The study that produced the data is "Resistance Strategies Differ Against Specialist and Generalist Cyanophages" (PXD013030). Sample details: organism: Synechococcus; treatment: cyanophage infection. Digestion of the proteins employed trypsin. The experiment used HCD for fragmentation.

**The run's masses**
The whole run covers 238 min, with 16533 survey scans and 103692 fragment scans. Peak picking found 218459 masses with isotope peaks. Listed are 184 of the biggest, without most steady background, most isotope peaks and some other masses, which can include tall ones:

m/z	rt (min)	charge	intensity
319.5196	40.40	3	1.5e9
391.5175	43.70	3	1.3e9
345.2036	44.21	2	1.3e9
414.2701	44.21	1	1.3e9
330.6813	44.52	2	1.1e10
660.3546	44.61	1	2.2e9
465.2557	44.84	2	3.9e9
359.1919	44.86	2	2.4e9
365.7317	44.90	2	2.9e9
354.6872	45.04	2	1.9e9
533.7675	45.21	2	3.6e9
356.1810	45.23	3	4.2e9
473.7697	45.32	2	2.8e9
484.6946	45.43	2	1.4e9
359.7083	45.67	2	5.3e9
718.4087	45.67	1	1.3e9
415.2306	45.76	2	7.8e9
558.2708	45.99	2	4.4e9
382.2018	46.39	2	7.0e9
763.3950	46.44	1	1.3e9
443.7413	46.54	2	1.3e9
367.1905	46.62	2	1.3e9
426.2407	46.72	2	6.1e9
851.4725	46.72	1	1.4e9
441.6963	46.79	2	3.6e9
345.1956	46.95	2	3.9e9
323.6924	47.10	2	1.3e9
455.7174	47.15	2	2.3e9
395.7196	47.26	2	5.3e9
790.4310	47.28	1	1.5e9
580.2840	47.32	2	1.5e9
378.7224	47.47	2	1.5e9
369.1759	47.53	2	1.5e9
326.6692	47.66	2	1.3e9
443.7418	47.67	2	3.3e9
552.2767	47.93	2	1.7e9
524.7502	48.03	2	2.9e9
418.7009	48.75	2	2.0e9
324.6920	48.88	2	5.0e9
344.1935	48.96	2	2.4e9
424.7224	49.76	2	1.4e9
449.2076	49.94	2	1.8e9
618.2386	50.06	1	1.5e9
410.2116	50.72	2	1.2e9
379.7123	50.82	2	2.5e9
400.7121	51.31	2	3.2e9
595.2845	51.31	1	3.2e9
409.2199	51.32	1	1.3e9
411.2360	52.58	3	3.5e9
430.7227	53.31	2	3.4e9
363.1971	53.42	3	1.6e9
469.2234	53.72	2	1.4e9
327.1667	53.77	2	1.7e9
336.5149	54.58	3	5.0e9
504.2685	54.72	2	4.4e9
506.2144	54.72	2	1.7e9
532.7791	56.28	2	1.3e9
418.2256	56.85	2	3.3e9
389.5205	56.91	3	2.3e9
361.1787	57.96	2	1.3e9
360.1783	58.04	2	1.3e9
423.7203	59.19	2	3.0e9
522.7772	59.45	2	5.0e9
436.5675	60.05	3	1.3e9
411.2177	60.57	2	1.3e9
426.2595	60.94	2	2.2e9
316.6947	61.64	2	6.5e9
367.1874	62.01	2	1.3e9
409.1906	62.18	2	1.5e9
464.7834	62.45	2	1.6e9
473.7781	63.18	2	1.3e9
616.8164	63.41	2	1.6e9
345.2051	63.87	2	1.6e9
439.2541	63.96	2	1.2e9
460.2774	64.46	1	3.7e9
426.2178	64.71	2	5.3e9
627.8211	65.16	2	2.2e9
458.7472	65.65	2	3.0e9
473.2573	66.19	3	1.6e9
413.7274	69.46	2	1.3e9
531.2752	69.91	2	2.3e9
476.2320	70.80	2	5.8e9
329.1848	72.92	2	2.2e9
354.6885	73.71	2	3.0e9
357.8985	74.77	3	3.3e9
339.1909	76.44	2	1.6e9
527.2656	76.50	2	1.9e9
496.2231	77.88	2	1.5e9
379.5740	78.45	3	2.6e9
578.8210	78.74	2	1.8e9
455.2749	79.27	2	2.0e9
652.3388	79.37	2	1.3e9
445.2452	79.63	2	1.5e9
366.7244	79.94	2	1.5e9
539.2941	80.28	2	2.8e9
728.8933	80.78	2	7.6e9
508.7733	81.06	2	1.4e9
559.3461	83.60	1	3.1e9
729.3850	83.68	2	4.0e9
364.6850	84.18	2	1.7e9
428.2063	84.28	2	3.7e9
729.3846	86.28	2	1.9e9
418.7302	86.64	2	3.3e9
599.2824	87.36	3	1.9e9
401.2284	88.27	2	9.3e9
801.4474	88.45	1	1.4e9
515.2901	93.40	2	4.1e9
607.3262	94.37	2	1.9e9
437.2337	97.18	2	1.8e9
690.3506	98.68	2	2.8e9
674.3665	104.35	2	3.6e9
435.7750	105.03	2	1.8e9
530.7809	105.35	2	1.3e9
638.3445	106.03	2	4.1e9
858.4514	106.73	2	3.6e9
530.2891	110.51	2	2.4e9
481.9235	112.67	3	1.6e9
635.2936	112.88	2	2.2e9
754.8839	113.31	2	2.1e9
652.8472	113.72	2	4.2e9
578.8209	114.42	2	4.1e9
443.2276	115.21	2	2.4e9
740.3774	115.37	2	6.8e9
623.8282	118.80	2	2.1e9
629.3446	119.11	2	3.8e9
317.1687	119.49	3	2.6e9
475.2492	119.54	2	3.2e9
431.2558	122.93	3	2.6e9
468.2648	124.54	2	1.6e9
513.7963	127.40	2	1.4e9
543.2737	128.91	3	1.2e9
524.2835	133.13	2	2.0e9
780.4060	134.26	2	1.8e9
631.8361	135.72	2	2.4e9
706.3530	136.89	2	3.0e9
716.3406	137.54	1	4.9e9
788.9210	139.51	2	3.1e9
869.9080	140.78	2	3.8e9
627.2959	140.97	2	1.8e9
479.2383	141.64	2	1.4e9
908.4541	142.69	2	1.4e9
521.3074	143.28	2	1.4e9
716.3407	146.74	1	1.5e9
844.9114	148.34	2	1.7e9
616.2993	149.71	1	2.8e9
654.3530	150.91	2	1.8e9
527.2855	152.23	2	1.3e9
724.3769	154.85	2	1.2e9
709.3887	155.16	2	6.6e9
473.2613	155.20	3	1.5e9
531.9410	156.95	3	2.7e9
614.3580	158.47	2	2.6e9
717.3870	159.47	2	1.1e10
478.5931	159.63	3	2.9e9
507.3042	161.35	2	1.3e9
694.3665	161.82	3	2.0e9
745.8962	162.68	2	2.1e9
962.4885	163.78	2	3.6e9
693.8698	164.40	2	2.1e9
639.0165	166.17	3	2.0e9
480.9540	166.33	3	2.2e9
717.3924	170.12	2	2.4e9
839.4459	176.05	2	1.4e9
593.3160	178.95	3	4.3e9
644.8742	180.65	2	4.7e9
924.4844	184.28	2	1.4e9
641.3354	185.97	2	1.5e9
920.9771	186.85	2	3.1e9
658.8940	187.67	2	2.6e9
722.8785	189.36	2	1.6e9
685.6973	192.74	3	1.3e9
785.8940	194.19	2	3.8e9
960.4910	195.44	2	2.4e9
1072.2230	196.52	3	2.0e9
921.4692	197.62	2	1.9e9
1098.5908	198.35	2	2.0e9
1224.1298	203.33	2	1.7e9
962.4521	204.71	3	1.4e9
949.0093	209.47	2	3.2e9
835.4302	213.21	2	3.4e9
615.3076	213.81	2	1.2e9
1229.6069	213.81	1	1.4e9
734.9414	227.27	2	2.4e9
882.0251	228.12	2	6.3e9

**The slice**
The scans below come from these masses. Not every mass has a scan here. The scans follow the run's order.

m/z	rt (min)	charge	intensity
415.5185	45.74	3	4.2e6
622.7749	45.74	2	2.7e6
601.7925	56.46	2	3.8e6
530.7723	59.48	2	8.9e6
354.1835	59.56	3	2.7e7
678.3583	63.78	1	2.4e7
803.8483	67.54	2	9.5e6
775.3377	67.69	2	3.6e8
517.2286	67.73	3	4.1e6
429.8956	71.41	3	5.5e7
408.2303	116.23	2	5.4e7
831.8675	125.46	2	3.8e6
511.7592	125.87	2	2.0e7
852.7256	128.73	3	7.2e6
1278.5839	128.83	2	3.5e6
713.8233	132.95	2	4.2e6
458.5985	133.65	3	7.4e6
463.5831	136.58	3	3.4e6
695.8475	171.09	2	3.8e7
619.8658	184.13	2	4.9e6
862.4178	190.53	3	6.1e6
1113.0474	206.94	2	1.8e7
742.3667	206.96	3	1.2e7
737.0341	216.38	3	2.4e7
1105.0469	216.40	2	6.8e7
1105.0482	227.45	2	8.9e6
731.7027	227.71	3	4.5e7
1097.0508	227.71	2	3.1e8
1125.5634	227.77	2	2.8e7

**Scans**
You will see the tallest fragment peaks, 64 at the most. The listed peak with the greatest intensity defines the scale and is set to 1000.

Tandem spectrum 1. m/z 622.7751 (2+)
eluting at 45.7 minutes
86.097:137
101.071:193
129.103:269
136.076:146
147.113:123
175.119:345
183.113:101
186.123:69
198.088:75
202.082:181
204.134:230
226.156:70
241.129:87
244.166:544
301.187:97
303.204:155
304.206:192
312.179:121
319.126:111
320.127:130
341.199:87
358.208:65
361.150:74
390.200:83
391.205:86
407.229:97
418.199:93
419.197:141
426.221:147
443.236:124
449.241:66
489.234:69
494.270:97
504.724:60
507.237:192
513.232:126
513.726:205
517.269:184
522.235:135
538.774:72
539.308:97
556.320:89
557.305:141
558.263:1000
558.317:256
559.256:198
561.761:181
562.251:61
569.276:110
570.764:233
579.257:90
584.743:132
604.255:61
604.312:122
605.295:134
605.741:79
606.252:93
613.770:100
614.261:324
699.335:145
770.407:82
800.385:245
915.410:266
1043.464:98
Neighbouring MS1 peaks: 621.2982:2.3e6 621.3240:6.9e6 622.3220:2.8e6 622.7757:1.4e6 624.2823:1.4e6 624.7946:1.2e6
Match: SNQDTC(+57.02)LNHR
How sure: confident
Peak identities:
m/z 86.10: immonium L/I
m/z 101.07: immonium Q
m/z 175.12: y1
m/z 202.08: b2
m/z 312.18: y2
m/z 426.22: y3
m/z 513.23: y8-H2O^2
m/z 513.73: y8-NH3^2
m/z 522.24: y8^2
m/z 539.31: y4
m/z 579.26: y9^2
m/z 613.77: precursor-H2O^2
m/z 614.26: precursor-NH3^2
m/z 699.34: y5
m/z 800.39: y6
m/z 915.41: y7
m/z 1043.46: y8

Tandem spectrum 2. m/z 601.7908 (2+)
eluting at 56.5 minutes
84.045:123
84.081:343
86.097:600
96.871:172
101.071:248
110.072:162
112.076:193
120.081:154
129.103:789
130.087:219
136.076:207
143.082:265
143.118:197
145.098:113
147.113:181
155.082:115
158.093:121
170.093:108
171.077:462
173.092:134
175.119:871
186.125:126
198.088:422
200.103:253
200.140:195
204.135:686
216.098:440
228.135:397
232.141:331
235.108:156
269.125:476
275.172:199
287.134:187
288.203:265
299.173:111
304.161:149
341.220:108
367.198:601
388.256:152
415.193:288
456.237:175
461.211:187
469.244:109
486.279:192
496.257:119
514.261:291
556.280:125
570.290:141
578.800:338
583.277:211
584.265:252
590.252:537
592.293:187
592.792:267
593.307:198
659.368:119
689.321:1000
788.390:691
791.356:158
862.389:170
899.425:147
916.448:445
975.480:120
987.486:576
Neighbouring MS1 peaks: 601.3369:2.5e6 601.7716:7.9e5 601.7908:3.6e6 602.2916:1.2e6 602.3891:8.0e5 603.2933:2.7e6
Match: (+57.02)-GTAQVVENDGR
How sure: likely
Peak identities:
m/z 84.05: immonium E-H2O
m/z 101.07: immonium Q
m/z 145.10: internal TA-CO
m/z 155.08: internal TA-H2O
m/z 158.09: y1-NH3
m/z 173.09: internal TA
m/z 175.12: y1
m/z 198.09: b2-H2O
m/z 200.10: internal AQ
m/z 200.14: internal QV-CO
m/z 216.10: b2
m/z 228.14: internal QV
m/z 232.14: y2
m/z 269.13: b3-H2O
m/z 287.13: b3
m/z 299.17: internal AQV
m/z 415.19: b4
m/z 461.21: y4
m/z 514.26: b5
m/z 590.25: y5
m/z 592.79: precursor-H2O^2
m/z 689.32: y6
m/z 788.39: y7
m/z 899.43: y8-NH3
m/z 916.45: y8
m/z 987.49: y9

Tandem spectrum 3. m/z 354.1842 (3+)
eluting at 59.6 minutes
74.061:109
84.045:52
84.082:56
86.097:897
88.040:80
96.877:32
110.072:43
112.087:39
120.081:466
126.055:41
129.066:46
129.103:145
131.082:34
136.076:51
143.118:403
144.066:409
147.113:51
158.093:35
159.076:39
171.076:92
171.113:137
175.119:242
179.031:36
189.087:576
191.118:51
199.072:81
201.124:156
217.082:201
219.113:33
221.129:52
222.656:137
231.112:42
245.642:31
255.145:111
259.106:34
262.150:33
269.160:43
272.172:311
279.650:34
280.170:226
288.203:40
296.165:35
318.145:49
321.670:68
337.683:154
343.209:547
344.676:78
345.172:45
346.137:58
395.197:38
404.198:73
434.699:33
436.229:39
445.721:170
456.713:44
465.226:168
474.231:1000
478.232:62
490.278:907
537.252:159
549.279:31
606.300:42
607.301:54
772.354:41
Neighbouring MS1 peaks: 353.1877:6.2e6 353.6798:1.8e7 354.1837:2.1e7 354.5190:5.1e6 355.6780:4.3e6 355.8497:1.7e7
Match: LGTDDDRLR
How sure: confident
Peak identities:
m/z 74.06: immonium T
m/z 86.10: immonium L/I
m/z 88.04: immonium D
m/z 112.09: immonium R-NH3
m/z 143.12: a2
m/z 158.09: y1-NH3
m/z 171.11: b2
m/z 175.12: y1
m/z 222.66: y3^2
m/z 280.17: y4^2
m/z 288.20: y2
m/z 337.68: y5^2
m/z 395.20: y6^2
m/z 445.72: y7^2
m/z 465.23: y8-H2O^2
m/z 474.23: y8^2
m/z 772.35: y6-NH3

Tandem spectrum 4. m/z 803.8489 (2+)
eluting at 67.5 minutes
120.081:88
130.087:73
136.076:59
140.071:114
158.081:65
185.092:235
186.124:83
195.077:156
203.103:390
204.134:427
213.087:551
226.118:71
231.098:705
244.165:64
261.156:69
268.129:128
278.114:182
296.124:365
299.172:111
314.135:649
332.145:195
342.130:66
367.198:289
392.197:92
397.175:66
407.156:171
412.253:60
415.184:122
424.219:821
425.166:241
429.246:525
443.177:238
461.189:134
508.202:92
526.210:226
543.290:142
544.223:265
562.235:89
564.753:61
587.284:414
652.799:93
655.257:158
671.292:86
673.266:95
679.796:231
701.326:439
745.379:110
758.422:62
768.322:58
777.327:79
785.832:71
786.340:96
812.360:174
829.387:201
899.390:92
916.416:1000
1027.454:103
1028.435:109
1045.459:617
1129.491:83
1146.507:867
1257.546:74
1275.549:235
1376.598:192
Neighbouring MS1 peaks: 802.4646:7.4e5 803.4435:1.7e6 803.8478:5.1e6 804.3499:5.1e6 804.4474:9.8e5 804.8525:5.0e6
Match: unassigned

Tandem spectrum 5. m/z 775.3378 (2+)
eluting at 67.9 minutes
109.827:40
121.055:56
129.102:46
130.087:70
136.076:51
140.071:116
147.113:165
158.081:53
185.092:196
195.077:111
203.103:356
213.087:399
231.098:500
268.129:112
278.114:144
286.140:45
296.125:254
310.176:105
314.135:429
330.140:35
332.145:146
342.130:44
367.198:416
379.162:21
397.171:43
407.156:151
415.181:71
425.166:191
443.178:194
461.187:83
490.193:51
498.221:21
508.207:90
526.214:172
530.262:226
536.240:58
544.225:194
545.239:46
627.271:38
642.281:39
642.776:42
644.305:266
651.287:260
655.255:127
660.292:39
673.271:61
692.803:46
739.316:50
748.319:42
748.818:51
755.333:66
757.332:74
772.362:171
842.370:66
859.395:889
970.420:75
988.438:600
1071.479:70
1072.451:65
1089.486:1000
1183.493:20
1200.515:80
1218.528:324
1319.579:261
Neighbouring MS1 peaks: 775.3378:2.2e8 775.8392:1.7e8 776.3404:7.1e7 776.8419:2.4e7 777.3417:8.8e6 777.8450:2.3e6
Match: ETTETESQNYGYK
How sure: confident
Peak identities:
m/z 129.10: y1-H2O
m/z 130.09: y1-NH3
m/z 136.08: immonium Y
m/z 147.11: y1
m/z 203.10: a2
m/z 213.09: b2-H2O
m/z 231.10: b2
m/z 278.11: internal NY
m/z 310.18: y2
m/z 314.14: b3-H2O
m/z 330.14: internal SQN
m/z 332.15: b3
m/z 367.20: y3
m/z 443.18: b4-H2O
m/z 461.19: b4
m/z 530.26: y4
m/z 536.24: y9-H2O^2
m/z 544.23: b5-H2O
m/z 644.31: y5
m/z 651.29: y11-H2O^2
m/z 660.29: y11^2
m/z 673.27: b6-H2O
m/z 755.33: y6-NH3
m/z 772.36: y6
m/z 842.37: y7-NH3
m/z 859.40: y7
m/z 970.42: y8-H2O
m/z 988.44: y8
m/z 1071.48: y9-H2O
m/z 1072.45: y9-NH3
m/z 1089.49: y9
m/z 1200.52: y10-H2O
m/z 1218.53: y10
m/z 1319.58: y11

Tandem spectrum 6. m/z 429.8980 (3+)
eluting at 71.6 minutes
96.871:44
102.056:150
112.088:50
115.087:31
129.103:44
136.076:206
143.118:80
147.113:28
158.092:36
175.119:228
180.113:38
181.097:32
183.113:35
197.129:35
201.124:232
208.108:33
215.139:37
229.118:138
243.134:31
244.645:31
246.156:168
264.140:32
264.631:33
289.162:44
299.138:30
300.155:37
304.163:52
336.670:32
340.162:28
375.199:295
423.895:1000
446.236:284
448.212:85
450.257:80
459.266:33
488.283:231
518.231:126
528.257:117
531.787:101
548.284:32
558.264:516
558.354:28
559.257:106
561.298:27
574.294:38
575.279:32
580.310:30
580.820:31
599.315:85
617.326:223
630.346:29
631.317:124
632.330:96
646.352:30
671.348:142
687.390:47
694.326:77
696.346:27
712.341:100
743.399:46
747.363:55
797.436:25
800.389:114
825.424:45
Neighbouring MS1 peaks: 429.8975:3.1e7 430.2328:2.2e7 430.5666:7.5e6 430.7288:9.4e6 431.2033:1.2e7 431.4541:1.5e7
Match: QPYRPSIAAER
How sure: confident
Peak identities:
m/z 102.06: immonium E
m/z 112.09: immonium R-NH3
m/z 136.08: immonium Y
m/z 158.09: y1-NH3
m/z 175.12: y1
m/z 183.11: internal SI-H2O
m/z 201.12: internal SI
m/z 208.11: b2-H2O
m/z 264.14: b4-H2O^2
m/z 264.63: b4-NH3^2
m/z 304.16: y2
m/z 375.20: y3
m/z 423.90: precursor-H2O^3
m/z 446.24: y4
m/z 450.26: y8^2
m/z 528.26: b4-NH3
m/z 531.79: y9^2
m/z 548.28: b10-H2O^2
m/z 580.31: y10^2
m/z 646.35: y6
m/z 712.34: b6-NH3
m/z 743.40: y7
m/z 825.42: b7-NH3
Likely also present: RQASDIEIEAR/3 at m/z 429.89, with y2 246.16, y4 488.28, b5 558.26, y5 617.33, b6 671.35, b7 800.39

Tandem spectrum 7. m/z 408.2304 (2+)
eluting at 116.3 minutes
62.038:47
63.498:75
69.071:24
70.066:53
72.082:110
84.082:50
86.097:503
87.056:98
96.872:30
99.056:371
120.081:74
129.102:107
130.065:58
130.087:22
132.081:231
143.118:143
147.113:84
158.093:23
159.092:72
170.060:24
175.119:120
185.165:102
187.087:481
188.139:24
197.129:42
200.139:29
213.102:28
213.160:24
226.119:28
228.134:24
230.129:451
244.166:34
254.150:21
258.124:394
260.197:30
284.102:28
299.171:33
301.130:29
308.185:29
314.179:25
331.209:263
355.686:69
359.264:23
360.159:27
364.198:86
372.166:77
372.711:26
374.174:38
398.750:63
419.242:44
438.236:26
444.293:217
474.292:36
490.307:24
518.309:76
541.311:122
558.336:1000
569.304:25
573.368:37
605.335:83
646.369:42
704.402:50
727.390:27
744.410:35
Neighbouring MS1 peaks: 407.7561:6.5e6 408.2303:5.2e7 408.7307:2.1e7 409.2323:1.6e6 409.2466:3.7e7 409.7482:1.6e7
Match: AWNLGVR
How sure: confident
Peak identities:
m/z 72.08: immonium V
m/z 86.10: immonium L/I
m/z 87.06: immonium N
m/z 158.09: y1-NH3
m/z 159.09: immonium W
m/z 175.12: y1
m/z 200.14: internal NL-CO
m/z 228.13: internal NL
m/z 230.13: a2
m/z 258.12: b2
m/z 301.13: internal WN
m/z 314.18: y3-NH3
m/z 331.21: y3
m/z 364.20: y6-NH3^2
m/z 372.17: b3
m/z 372.71: y6^2
m/z 444.29: y4
m/z 541.31: y5-NH3
m/z 558.34: y5
m/z 727.39: y6-NH3
m/z 744.41: y6

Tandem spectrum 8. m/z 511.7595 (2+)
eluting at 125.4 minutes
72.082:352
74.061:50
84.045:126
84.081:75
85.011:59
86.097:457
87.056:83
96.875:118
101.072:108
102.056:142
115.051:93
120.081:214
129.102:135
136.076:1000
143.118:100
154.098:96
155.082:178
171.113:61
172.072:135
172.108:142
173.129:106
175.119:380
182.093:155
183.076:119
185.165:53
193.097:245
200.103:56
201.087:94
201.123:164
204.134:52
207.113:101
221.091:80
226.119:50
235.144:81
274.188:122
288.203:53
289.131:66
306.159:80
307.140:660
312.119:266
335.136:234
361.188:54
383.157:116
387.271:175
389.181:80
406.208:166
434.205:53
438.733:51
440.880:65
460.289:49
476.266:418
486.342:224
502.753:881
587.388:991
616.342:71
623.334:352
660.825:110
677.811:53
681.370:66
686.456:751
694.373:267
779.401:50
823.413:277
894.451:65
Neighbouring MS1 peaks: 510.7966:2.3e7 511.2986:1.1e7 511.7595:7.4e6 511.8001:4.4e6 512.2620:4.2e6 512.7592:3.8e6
Match: QAEAFGLMR
How sure: confident
Peak identities:
m/z 84.05: immonium E-H2O
m/z 86.10: immonium L/I
m/z 101.07: a1
m/z 102.06: immonium E
m/z 120.08: immonium F
m/z 172.11: a2
m/z 175.12: y1
m/z 182.09: b2-H2O
m/z 183.08: b2-NH3
m/z 200.10: b2
m/z 289.13: y2-NH3
m/z 306.16: y2
m/z 312.12: b3-NH3
m/z 383.16: b4-NH3
m/z 476.27: y4
m/z 502.75: precursor-H2O^2
m/z 623.33: y5
m/z 694.37: y6
m/z 823.41: y7
m/z 894.45: y8

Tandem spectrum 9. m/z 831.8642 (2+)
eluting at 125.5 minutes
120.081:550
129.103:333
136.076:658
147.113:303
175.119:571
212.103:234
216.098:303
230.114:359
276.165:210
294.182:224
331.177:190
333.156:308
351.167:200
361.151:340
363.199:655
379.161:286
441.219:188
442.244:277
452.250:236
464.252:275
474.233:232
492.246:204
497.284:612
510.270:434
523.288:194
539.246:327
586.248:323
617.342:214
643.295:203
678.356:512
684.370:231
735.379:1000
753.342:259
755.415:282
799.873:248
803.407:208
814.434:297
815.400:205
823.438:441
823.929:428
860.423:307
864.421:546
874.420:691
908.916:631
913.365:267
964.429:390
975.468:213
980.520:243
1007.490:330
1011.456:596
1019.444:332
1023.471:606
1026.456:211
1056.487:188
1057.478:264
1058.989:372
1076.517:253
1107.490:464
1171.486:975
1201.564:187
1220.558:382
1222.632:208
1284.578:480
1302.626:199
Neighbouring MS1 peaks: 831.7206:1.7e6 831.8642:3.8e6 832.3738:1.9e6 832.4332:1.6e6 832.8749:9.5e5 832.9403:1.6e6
Match: GGTYLC(+57.02)M(+15.99)EGPAFSTR
How sure: confident
Peak identities:
m/z 120.08: immonium F
m/z 136.08: immonium Y
m/z 175.12: y1
m/z 216.10: b3
m/z 276.17: y2
m/z 351.17: a4
m/z 361.15: b4-H2O
m/z 363.20: y3
m/z 379.16: b4
m/z 464.25: a5
m/z 474.23: b5-H2O
m/z 492.25: b5
m/z 510.27: y4
m/z 586.25: y10^2
m/z 678.36: y6
m/z 735.38: y7
m/z 864.42: y8
m/z 1011.46: y9
m/z 1107.49: y10-CH4SO
m/z 1171.49: y10
m/z 1284.58: y11

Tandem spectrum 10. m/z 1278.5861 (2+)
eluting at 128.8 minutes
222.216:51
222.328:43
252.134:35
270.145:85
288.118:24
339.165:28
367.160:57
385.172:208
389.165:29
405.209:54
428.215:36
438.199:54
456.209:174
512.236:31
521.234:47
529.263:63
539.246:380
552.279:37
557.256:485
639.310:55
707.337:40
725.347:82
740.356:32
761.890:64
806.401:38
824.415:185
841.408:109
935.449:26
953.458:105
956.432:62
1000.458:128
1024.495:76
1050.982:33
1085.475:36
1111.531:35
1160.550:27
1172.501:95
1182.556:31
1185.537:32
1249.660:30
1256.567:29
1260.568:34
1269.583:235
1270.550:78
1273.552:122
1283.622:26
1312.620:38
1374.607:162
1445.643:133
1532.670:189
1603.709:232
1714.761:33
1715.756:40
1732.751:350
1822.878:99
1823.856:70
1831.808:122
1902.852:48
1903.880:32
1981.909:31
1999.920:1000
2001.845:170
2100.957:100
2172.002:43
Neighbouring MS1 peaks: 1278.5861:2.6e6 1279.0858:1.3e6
Match: PATDATPAVEASATTSEDTTSFTER
How sure: confident
Peak identities:
m/z 252.13: b3-H2O
m/z 270.15: b3
m/z 288.12: internal ATD
m/z 367.16: b4-H2O
m/z 385.17: b4
m/z 389.17: internal TDAT
m/z 405.21: y3
m/z 428.22: a5
m/z 438.20: b5-H2O
m/z 456.21: b5
m/z 529.26: a6
m/z 539.25: b6-H2O
m/z 552.28: y4
m/z 557.26: b6
m/z 639.31: y5
m/z 707.34: b8-H2O
m/z 725.35: b8
m/z 740.36: y6
m/z 806.40: b9-H2O
m/z 824.42: b9
m/z 841.41: y7
m/z 935.45: b10-H2O
m/z 953.46: b10
m/z 956.43: y8
m/z 1000.46: y19^2
m/z 1024.50: b11
m/z 1050.98: y20^2
m/z 1085.48: y9
m/z 1111.53: b12
m/z 1172.50: y10
m/z 1182.56: b13
m/z 1185.54: y23-H2O^2
m/z 1269.58: precursor-H2O^2
m/z 1273.55: y11
m/z 1283.62: b14
m/z 1374.61: y12
m/z 1445.64: y13
m/z 1532.67: y14
m/z 1603.71: y15
m/z 1715.76: b18
m/z 1732.75: y16
m/z 1831.81: y17
m/z 1902.85: y18
m/z 1981.91: y19-H2O
m/z 1999.92: y19
m/z 2100.96: y20
m/z 2172.00: y21

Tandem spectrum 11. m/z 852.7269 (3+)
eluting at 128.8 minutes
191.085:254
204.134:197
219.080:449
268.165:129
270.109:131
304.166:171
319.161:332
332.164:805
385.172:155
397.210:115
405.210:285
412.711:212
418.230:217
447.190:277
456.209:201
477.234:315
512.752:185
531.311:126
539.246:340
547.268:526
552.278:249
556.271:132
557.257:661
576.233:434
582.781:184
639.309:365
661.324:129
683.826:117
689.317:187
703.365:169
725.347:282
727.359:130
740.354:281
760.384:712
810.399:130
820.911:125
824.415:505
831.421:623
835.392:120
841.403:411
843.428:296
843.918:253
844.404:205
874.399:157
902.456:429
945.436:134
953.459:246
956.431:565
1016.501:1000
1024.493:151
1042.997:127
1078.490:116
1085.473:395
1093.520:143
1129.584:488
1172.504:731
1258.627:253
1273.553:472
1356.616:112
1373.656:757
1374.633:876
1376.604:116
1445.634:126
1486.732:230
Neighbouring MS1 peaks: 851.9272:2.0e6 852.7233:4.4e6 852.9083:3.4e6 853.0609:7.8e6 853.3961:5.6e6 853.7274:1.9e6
The same neutral mass as scan 10, at another charge and at about the same time. Recurring here: scan 10's y5, y6, y7, y8, y9, y10, y11 and y13.
Match: PATDATPAVEASATTSEDTTSFTER
How sure: confident
Peak identities:
m/z 268.17: internal PAV
m/z 385.17: b4
m/z 397.21: internal PAVE
m/z 405.21: y3
m/z 456.21: b5
m/z 539.25: b6-H2O
m/z 552.28: y4
m/z 557.26: b6
m/z 639.31: y5
m/z 725.35: b8
m/z 740.35: y6
m/z 824.42: b9
m/z 841.40: y7
m/z 953.46: b10
m/z 956.43: y8
m/z 1024.49: b11
m/z 1085.47: y9
m/z 1093.52: b12-H2O
m/z 1172.50: y10
m/z 1273.55: y11
m/z 1445.63: y13

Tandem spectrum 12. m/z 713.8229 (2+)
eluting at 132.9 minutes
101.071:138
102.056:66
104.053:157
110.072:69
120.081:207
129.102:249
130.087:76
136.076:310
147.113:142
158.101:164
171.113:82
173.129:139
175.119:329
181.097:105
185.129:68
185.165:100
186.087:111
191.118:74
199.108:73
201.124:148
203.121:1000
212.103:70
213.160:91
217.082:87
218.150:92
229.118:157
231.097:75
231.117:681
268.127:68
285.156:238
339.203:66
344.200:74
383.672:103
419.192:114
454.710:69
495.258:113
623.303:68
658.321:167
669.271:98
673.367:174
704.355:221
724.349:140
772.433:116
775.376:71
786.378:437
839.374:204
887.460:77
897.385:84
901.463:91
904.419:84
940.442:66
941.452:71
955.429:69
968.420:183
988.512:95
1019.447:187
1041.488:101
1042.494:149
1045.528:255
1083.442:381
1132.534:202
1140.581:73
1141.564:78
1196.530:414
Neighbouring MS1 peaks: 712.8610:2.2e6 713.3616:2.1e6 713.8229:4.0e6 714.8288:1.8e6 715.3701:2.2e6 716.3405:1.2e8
Match: MVLDEDTMM(+15.99)AVR
How sure: possible
Lower-ranked matches: MVLDEDTM(+15.99)MAVR (possible)
Peak identities for the first candidate:
m/z 102.06: immonium E
m/z 104.05: immonium M
m/z 175.12: y1
m/z 203.12: a2
m/z 231.12: b2
m/z 344.20: b3
m/z 623.30: y5
m/z 724.35: y6
m/z 775.38: y7-CH4SO
m/z 839.37: y7
m/z 904.42: y8-CH4SO
m/z 968.42: y8
m/z 1019.45: y9-CH4SO
m/z 1083.44: y9
m/z 1132.53: y10-CH4SO
m/z 1196.53: y10

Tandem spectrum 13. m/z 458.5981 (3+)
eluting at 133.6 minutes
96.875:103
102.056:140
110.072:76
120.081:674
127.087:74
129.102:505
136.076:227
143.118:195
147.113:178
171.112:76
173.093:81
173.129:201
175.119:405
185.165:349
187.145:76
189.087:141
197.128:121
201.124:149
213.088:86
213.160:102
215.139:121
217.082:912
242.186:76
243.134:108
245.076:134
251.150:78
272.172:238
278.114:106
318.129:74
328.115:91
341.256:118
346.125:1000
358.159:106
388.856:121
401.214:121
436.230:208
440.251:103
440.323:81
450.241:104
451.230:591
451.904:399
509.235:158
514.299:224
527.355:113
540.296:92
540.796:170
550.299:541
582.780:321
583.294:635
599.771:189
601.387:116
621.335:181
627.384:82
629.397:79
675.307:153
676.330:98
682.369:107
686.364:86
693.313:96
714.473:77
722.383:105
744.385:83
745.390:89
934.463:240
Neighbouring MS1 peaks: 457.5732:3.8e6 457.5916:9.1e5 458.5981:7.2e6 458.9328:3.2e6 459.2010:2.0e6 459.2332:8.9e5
Match: VIKVPDTAVFER
How sure: confident
Peak identities:
m/z 102.06: immonium E
m/z 120.08: immonium F
m/z 175.12: y1
m/z 185.17: a2
m/z 213.16: b2
m/z 341.26: b3
m/z 440.25: internal KVPD
m/z 440.32: b4
m/z 451.23: y3
m/z 550.30: y4
m/z 621.34: y5
m/z 722.38: y6
m/z 934.46: y8

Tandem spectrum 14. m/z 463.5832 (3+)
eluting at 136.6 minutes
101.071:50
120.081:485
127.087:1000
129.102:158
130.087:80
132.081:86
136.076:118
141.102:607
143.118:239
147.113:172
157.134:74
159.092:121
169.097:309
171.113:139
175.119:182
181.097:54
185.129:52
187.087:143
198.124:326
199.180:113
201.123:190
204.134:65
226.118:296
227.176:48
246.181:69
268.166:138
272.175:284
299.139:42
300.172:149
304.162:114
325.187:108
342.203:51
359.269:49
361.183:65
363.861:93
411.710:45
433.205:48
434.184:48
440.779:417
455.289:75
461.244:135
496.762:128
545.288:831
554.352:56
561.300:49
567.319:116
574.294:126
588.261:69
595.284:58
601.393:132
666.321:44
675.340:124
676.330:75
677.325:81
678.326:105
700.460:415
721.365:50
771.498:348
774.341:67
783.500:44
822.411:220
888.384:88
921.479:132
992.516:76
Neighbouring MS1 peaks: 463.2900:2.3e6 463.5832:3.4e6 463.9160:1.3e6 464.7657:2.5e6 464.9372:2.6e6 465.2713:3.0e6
Match: LWPAVFNKEER
How sure: confident
Peak identities:
m/z 120.08: immonium F
m/z 159.09: immonium W
m/z 175.12: y1
m/z 268.17: internal PAV
m/z 272.18: a2
m/z 300.17: b2
m/z 304.16: y2
m/z 363.86: y9^3
m/z 411.71: y6^2
m/z 433.21: y3
m/z 461.24: y7^2
m/z 496.76: y8^2
m/z 545.29: y9^2
m/z 561.30: y4
m/z 675.34: y5
m/z 822.41: y6
m/z 921.48: y7
m/z 992.52: y8

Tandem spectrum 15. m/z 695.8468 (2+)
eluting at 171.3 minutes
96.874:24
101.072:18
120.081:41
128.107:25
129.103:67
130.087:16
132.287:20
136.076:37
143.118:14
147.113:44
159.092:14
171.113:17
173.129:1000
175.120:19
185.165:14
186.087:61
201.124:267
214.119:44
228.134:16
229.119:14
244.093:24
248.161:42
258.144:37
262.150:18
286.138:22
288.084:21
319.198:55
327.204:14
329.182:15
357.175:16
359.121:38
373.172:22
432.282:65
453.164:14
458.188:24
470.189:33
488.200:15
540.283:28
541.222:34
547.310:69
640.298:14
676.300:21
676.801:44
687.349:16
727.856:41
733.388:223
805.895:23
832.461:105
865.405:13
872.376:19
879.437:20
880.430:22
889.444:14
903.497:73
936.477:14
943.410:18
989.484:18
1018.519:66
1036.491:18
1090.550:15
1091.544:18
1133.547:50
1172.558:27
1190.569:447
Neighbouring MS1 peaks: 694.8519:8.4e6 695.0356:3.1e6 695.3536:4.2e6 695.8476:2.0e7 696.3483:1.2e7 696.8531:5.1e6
Match: SIGDDAVWDLATK
How sure: confident
Peak identities:
m/z 129.10: y1-H2O
m/z 130.09: y1-NH3
m/z 143.12: internal IG-CO
m/z 147.11: y1
m/z 159.09: immonium W
m/z 171.11: internal IG
m/z 173.13: a2
m/z 201.12: b2
m/z 229.12: internal DL
m/z 248.16: y2
m/z 258.14: b3
m/z 286.14: internal IGD
m/z 288.08: internal GDD
m/z 319.20: y3
m/z 359.12: internal GDDA
m/z 373.17: b4
m/z 432.28: y4
m/z 470.19: b5-H2O
m/z 488.20: b5
m/z 541.22: b6-H2O
m/z 547.31: y5
m/z 640.30: b7-H2O
m/z 733.39: y6
m/z 832.46: y7
m/z 903.50: y8
m/z 1018.52: y9
m/z 1133.55: y10
m/z 1172.56: y11-H2O
m/z 1190.57: y11

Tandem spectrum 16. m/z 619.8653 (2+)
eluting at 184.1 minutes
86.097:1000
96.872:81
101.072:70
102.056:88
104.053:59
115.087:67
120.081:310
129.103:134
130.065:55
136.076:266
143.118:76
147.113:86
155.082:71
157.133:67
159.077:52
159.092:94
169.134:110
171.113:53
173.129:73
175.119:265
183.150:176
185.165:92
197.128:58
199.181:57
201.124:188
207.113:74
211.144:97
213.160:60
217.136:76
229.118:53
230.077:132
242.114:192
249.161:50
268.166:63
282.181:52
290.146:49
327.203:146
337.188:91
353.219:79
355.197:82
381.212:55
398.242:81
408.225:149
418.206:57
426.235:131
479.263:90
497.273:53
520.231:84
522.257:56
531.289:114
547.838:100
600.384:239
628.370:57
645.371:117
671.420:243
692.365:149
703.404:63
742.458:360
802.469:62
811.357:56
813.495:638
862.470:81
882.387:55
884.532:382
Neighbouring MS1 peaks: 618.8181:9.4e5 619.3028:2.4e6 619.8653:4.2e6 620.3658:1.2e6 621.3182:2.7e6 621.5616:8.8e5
Match: SGPLAAAAGLLAAR
How sure: confident
Peak identities:
m/z 86.10: immonium L/I
m/z 143.12: internal GL-CO
m/z 155.08: internal GP
m/z 171.11: internal GL
m/z 175.12: y1
m/z 183.15: internal PL-CO
m/z 211.14: internal PL
m/z 242.11: b3
m/z 268.17: internal GPL
m/z 282.18: internal PLA
m/z 327.20: a4
m/z 337.19: b4-H2O
m/z 353.22: internal PLAA
m/z 355.20: b4
m/z 398.24: a5
m/z 408.23: b5-H2O
m/z 426.24: b5
m/z 479.26: b6-H2O
m/z 497.27: b6
m/z 547.84: y12^2
m/z 600.38: y6
m/z 671.42: y7
m/z 742.46: y8
m/z 813.50: y9
m/z 884.53: y10

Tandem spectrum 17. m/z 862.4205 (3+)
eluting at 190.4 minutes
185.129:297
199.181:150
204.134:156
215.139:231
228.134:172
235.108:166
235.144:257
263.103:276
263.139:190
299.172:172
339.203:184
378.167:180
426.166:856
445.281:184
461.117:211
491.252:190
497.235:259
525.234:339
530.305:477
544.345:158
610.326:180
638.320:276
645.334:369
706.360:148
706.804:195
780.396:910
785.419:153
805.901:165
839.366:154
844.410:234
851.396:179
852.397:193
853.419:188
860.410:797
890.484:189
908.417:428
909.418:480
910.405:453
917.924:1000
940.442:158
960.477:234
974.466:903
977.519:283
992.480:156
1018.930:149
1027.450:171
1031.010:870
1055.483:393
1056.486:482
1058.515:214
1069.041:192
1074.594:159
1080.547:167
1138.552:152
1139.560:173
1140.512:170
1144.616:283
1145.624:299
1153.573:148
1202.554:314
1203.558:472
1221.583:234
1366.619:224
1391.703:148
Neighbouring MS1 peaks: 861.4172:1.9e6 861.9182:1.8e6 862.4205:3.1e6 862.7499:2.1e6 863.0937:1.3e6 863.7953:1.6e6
Match: FDYVLIDC(+57.02)PAGIEDGFKN(+0.98)AAAAAR
How sure: confident
Peak identities:
m/z 235.11: a2
m/z 235.14: internal YV-CO
m/z 263.10: b2
m/z 263.14: internal YV
m/z 339.20: internal PAGI
m/z 378.17: internal DYV
m/z 426.17: b3
m/z 491.25: internal DYVL
m/z 525.23: b4
m/z 530.31: y6
m/z 610.33: a5
m/z 638.32: b5
m/z 645.33: y7
m/z 780.40: y16^2
m/z 860.41: y17^2
m/z 909.42: y18-NH3^2
m/z 917.92: y18^2
m/z 974.47: y19^2
m/z 977.52: y10
m/z 1031.01: y20^2
m/z 1055.48: b19-NH3^2
m/z 1080.55: y21^2
m/z 1221.58: y12
m/z 1391.70: y14

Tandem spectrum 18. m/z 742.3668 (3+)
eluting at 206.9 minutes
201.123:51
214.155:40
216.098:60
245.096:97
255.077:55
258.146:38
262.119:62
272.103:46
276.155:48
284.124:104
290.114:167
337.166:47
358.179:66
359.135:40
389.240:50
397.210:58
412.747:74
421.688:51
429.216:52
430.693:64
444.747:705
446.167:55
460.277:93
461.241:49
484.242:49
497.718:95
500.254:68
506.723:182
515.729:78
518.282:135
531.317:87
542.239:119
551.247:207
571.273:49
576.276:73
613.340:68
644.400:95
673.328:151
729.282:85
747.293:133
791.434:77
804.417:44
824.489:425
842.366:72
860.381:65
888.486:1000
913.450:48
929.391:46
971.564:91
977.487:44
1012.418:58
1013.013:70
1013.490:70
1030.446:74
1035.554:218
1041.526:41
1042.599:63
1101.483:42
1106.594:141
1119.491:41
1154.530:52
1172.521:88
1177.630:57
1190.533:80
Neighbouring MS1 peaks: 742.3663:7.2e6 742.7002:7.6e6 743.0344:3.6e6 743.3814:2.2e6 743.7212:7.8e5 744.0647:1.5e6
Match: SW(+15.99)SSPADLSTAAFPM(+15.99)LAALEK
How sure: likely
Peak identities:
m/z 201.12: internal LS
m/z 245.10: internal PM(+15.99)
m/z 258.15: y2-H2O
m/z 262.12: a2
m/z 272.10: b2-H2O
m/z 276.16: y2
m/z 284.12: internal PAD
m/z 290.11: b2
m/z 358.18: internal PM(+15.99)L
m/z 359.14: b3-H2O
m/z 389.24: y3
m/z 397.21: internal PADL
m/z 412.75: y8-CH4SO^2
m/z 429.22: internal PM(+15.99)LA
m/z 444.75: y8^2
m/z 446.17: b4-H2O
m/z 460.28: y4
m/z 484.24: internal PADLS
m/z 500.25: internal PM(+15.99)LAA
m/z 518.28: y9^2
m/z 531.32: y5
m/z 613.34: internal PM(+15.99)LAAL
m/z 644.40: y6
m/z 729.28: b7-H2O
m/z 747.29: b7
m/z 791.43: y7
m/z 824.49: y8-CH4SO
m/z 842.37: b8-H2O
m/z 860.38: b8
m/z 888.49: y8
m/z 971.56: y9-CH4SO
m/z 1030.45: b10-H2O
m/z 1035.55: y9
m/z 1042.60: y10-CH4SO
m/z 1101.48: b11-H2O
m/z 1106.59: y10
m/z 1119.49: b11
m/z 1172.52: b12-H2O
m/z 1177.63: y11
m/z 1190.53: b12

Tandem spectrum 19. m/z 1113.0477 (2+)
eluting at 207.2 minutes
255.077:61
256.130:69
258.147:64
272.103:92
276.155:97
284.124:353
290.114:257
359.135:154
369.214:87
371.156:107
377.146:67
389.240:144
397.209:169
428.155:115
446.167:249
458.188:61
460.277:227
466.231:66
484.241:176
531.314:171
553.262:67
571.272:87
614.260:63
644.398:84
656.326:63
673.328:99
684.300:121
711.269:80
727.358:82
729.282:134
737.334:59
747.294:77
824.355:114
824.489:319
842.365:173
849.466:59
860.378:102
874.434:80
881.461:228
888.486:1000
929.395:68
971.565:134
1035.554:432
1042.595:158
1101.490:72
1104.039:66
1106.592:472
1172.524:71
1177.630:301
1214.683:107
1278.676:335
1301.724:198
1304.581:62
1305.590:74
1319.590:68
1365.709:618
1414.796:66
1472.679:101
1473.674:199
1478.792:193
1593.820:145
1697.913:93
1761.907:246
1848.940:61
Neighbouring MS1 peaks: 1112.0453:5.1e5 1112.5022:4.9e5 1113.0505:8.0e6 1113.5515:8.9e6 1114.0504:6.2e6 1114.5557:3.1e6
Match: SW(+15.99)SSPADLSTAAFPM(+15.99)LAALEK
How sure: likely
Peak identities:
m/z 256.13: internal SPA
m/z 258.15: y2-H2O
m/z 272.10: b2-H2O
m/z 276.16: y2
m/z 284.12: internal PAD
m/z 290.11: b2
m/z 359.14: b3-H2O
m/z 371.16: internal SPAD
m/z 377.15: b3
m/z 389.24: y3
m/z 397.21: internal PADL
m/z 446.17: b4-H2O
m/z 460.28: y4
m/z 484.24: internal PADLS
m/z 531.31: y5
m/z 614.26: b6-H2O
m/z 644.40: y6
m/z 729.28: b7-H2O
m/z 747.29: b7
m/z 824.49: y8-CH4SO
m/z 842.37: b8-H2O
m/z 860.38: b8
m/z 881.46: y17^2
m/z 888.49: y8
m/z 929.40: b9-H2O
m/z 1035.55: y9
m/z 1042.60: y10-CH4SO
m/z 1101.49: b11-H2O
m/z 1104.04: precursor-H2O^2
m/z 1106.59: y10
m/z 1172.52: b12-H2O
m/z 1177.63: y11
m/z 1214.68: y12-CH4SO
m/z 1278.68: y12
m/z 1319.59: b13-H2O
m/z 1365.71: y13
m/z 1414.80: y14-CH4SO
m/z 1478.79: y14
m/z 1593.82: y15
m/z 1697.91: y17-CH4SO
m/z 1761.91: y17
m/z 1848.94: y18

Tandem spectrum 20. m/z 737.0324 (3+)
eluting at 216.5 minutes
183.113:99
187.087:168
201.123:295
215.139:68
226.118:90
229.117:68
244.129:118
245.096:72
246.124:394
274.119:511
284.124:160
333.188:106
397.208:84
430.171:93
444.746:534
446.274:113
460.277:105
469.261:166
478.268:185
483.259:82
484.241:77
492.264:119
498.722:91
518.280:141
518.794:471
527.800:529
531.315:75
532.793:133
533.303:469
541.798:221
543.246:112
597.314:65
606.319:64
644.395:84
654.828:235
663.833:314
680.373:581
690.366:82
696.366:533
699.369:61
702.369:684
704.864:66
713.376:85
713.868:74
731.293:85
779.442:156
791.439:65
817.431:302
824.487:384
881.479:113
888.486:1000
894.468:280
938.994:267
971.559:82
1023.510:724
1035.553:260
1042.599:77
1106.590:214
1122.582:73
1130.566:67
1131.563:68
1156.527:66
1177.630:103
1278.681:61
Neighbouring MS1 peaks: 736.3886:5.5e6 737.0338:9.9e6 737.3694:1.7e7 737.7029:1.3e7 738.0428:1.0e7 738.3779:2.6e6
Match: SWSSPADLSTAAFPM(+15.99)LAALEK
How sure: confident
Peak identities:
m/z 226.12: internal TAA-H2O
m/z 244.13: internal TAA
m/z 246.12: a2
m/z 274.12: b2
m/z 284.12: internal PAD
m/z 397.21: internal PADL
m/z 430.17: b4-H2O
m/z 444.75: y8^2
m/z 460.28: y4
m/z 484.24: internal PADLS
m/z 518.28: y9^2
m/z 531.32: y5
m/z 644.40: y6
m/z 731.29: b7
m/z 791.44: y7
m/z 824.49: y8-CH4SO
m/z 888.49: y8
m/z 971.56: y9-CH4SO
m/z 1035.55: y9
m/z 1042.60: y10-CH4SO
m/z 1106.59: y10
m/z 1156.53: b12-H2O
m/z 1177.63: y11
m/z 1278.68: y12

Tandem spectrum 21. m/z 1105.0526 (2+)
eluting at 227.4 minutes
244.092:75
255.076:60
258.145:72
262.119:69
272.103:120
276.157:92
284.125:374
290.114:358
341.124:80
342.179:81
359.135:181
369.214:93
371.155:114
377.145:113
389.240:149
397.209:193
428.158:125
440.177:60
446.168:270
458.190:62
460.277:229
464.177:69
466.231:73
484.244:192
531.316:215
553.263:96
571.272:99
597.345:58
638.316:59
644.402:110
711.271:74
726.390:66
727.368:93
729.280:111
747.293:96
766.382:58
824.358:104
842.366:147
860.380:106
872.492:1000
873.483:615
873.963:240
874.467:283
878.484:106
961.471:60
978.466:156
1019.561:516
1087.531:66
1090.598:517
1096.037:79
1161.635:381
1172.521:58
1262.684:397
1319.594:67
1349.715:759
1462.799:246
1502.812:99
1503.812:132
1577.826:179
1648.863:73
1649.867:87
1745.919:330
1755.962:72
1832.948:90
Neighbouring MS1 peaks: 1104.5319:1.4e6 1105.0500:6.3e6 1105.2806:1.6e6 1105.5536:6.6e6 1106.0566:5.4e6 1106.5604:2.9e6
The same neutral mass as scan 20, at another charge, but 11 min later. A modification may sit on another residue here, which would move the fragments between the two sites. The peaks in common include that scan's y4, y5 and y6.
Match: SW(+15.99)SSPADLSTAAFPMLAALEK
How sure: likely
Peak identities:
m/z 258.15: y2-H2O
m/z 262.12: a2
m/z 272.10: b2-H2O
m/z 276.16: y2
m/z 284.13: internal PAD
m/z 290.11: b2
m/z 359.14: b3-H2O
m/z 371.16: internal SPAD
m/z 377.15: b3
m/z 389.24: y3
m/z 397.21: internal PADL
m/z 446.17: b4-H2O
m/z 460.28: y4
m/z 464.18: b4
m/z 484.24: internal PADLS
m/z 531.32: y5
m/z 597.35: internal PMLAAL
m/z 644.40: y6
m/z 729.28: b7-H2O
m/z 747.29: b7
m/z 842.37: b8-H2O
m/z 860.38: b8
m/z 872.49: y8
m/z 1019.56: y9
m/z 1090.60: y10
m/z 1096.04: precursor-H2O^2
m/z 1161.64: y11
m/z 1172.52: b12-H2O
m/z 1262.68: y12
m/z 1319.59: b13-H2O
m/z 1349.72: y13
m/z 1462.80: y14
m/z 1577.83: y15
m/z 1648.86: y16
m/z 1649.87: y16+i
m/z 1745.92: y17
m/z 1832.95: y18

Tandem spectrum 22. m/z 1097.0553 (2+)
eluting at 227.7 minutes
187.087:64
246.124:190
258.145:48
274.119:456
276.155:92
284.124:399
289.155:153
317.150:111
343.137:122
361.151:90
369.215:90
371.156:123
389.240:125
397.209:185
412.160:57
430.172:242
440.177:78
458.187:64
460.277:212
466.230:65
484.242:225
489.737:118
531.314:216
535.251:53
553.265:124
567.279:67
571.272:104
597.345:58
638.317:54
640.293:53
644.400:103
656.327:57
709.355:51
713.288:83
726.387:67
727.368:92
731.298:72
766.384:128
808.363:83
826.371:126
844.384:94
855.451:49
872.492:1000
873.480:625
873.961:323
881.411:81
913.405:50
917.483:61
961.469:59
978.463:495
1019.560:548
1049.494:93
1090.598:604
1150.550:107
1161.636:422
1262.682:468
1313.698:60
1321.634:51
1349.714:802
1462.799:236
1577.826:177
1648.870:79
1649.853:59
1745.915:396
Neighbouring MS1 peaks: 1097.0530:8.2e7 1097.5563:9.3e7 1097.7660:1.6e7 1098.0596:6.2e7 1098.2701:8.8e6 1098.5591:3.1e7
Relative to scan 20, the neutral mass is about 15.98 Da lighter. The peaks in common include that scan's b2, b7, y4, y5 and y6. Shifted by that mass: that scan's y8 to 872.49, y9 to 1019.56, y10 to 1090.60, y11 to 1161.64, y12 to 1262.68.
Match: SWSSPADLSTAAFPMLAALEK
How sure: confident
Peak identities:
m/z 246.12: a2
m/z 258.15: y2-H2O
m/z 274.12: b2
m/z 276.16: y2
m/z 284.12: internal PAD
m/z 343.14: b3-H2O
m/z 361.15: b3
m/z 371.16: internal SPAD
m/z 389.24: y3
m/z 397.21: internal PADL
m/z 430.17: b4-H2O
m/z 460.28: y4
m/z 484.24: internal PADLS
m/z 531.31: y5
m/z 597.35: internal PMLAAL
m/z 644.40: y6
m/z 713.29: b7-H2O
m/z 731.30: b7
m/z 826.37: b8-H2O
m/z 844.38: b8
m/z 872.49: y8
m/z 913.41: b9-H2O
m/z 1019.56: y9
m/z 1090.60: y10
m/z 1161.64: y11
m/z 1262.68: y12
m/z 1349.71: y13
m/z 1462.80: y14
m/z 1577.83: y15
m/z 1648.87: y16
m/z 1745.92: y17

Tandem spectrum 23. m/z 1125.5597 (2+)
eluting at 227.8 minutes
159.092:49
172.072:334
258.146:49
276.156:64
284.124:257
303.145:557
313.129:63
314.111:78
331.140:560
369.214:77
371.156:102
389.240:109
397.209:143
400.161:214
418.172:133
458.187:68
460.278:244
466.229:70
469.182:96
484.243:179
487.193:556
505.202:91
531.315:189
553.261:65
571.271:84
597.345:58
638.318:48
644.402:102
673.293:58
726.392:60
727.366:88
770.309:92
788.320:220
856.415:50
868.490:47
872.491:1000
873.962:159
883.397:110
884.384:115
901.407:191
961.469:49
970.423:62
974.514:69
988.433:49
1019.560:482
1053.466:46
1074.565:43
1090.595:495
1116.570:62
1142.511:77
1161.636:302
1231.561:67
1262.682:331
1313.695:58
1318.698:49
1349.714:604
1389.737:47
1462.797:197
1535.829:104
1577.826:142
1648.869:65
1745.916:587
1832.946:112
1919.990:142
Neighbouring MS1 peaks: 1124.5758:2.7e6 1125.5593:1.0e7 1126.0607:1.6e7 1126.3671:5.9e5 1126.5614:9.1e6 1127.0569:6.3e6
Match: (+57.02)-SWSSPADLSTAAFPMLAALEK
How sure: possible
Peak identities:
m/z 159.09: immonium W
m/z 258.15: y2-H2O
m/z 276.16: y2
m/z 284.12: internal PAD
m/z 303.15: a2
m/z 313.13: b2-H2O
m/z 331.14: b2
m/z 371.16: internal SPAD
m/z 389.24: y3
m/z 397.21: internal PADL
m/z 400.16: b3-H2O
m/z 418.17: b3
m/z 460.28: y4
m/z 484.24: internal PADLS
m/z 487.19: b4-H2O
m/z 505.20: b4
m/z 531.32: y5
m/z 597.35: internal PMLAAL
m/z 644.40: y6
m/z 673.29: b6
m/z 770.31: b7-H2O
m/z 788.32: b7
m/z 872.49: y8
m/z 883.40: b8-H2O
m/z 901.41: b8
m/z 970.42: b9-H2O
m/z 988.43: b9
m/z 1019.56: y9
m/z 1090.60: y10
m/z 1142.51: b11-H2O
m/z 1161.64: y11
m/z 1231.56: b12
m/z 1262.68: y12
m/z 1349.71: y13
m/z 1462.80: y14
m/z 1577.83: y15
m/z 1648.87: y16
m/z 1745.92: y17
m/z 1832.95: y18
m/z 1919.99: y19

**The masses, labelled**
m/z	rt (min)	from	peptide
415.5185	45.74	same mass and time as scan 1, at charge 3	SNQDTC(+57.02)LNHR
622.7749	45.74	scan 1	SNQDTC(+57.02)LNHR
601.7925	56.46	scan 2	(+57.02)-GTAQVVENDGR (uncertain)
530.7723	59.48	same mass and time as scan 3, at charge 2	LGTDDDRLR
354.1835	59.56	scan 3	LGTDDDRLR
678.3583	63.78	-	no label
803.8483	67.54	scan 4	no label
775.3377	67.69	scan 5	ETTETESQNYGYK
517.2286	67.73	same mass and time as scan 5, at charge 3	ETTETESQNYGYK
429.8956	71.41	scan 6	QPYRPSIAAER
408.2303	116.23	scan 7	AWNLGVR
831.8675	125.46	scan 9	GGTYLC(+57.02)M(+15.99)EGPAFSTR
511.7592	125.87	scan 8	QAEAFGLMR
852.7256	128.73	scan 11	PATDATPAVEASATTSEDTTSFTER
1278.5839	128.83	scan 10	PATDATPAVEASATTSEDTTSFTER
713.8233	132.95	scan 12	MVLDEDTMM(+15.99)AVR (site uncertain)
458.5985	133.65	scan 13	VIKVPDTAVFER
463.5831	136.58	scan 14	LWPAVFNKEER
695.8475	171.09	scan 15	SIGDDAVWDLATK
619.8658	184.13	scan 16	SGPLAAAAGLLAAR
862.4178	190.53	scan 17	FDYVLIDC(+57.02)PAGIEDGFKN(+0.98)AAAAAR
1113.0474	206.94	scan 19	SW(+15.99)SSPADLSTAAFPM(+15.99)LAALEK (uncertain)
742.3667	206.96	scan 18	SW(+15.99)SSPADLSTAAFPM(+15.99)LAALEK (uncertain)
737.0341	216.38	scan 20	SWSSPADLSTAAFPM(+15.99)LAALEK
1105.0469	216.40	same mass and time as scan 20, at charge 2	SWSSPADLSTAAFPM(+15.99)LAALEK
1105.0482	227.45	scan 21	SW(+15.99)SSPADLSTAAFPMLAALEK (uncertain)
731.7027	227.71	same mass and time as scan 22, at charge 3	SWSSPADLSTAAFPMLAALEK
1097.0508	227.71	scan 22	SWSSPADLSTAAFPMLAALEK
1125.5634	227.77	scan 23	(+57.02)-SWSSPADLSTAAFPMLAALEK (only a guess)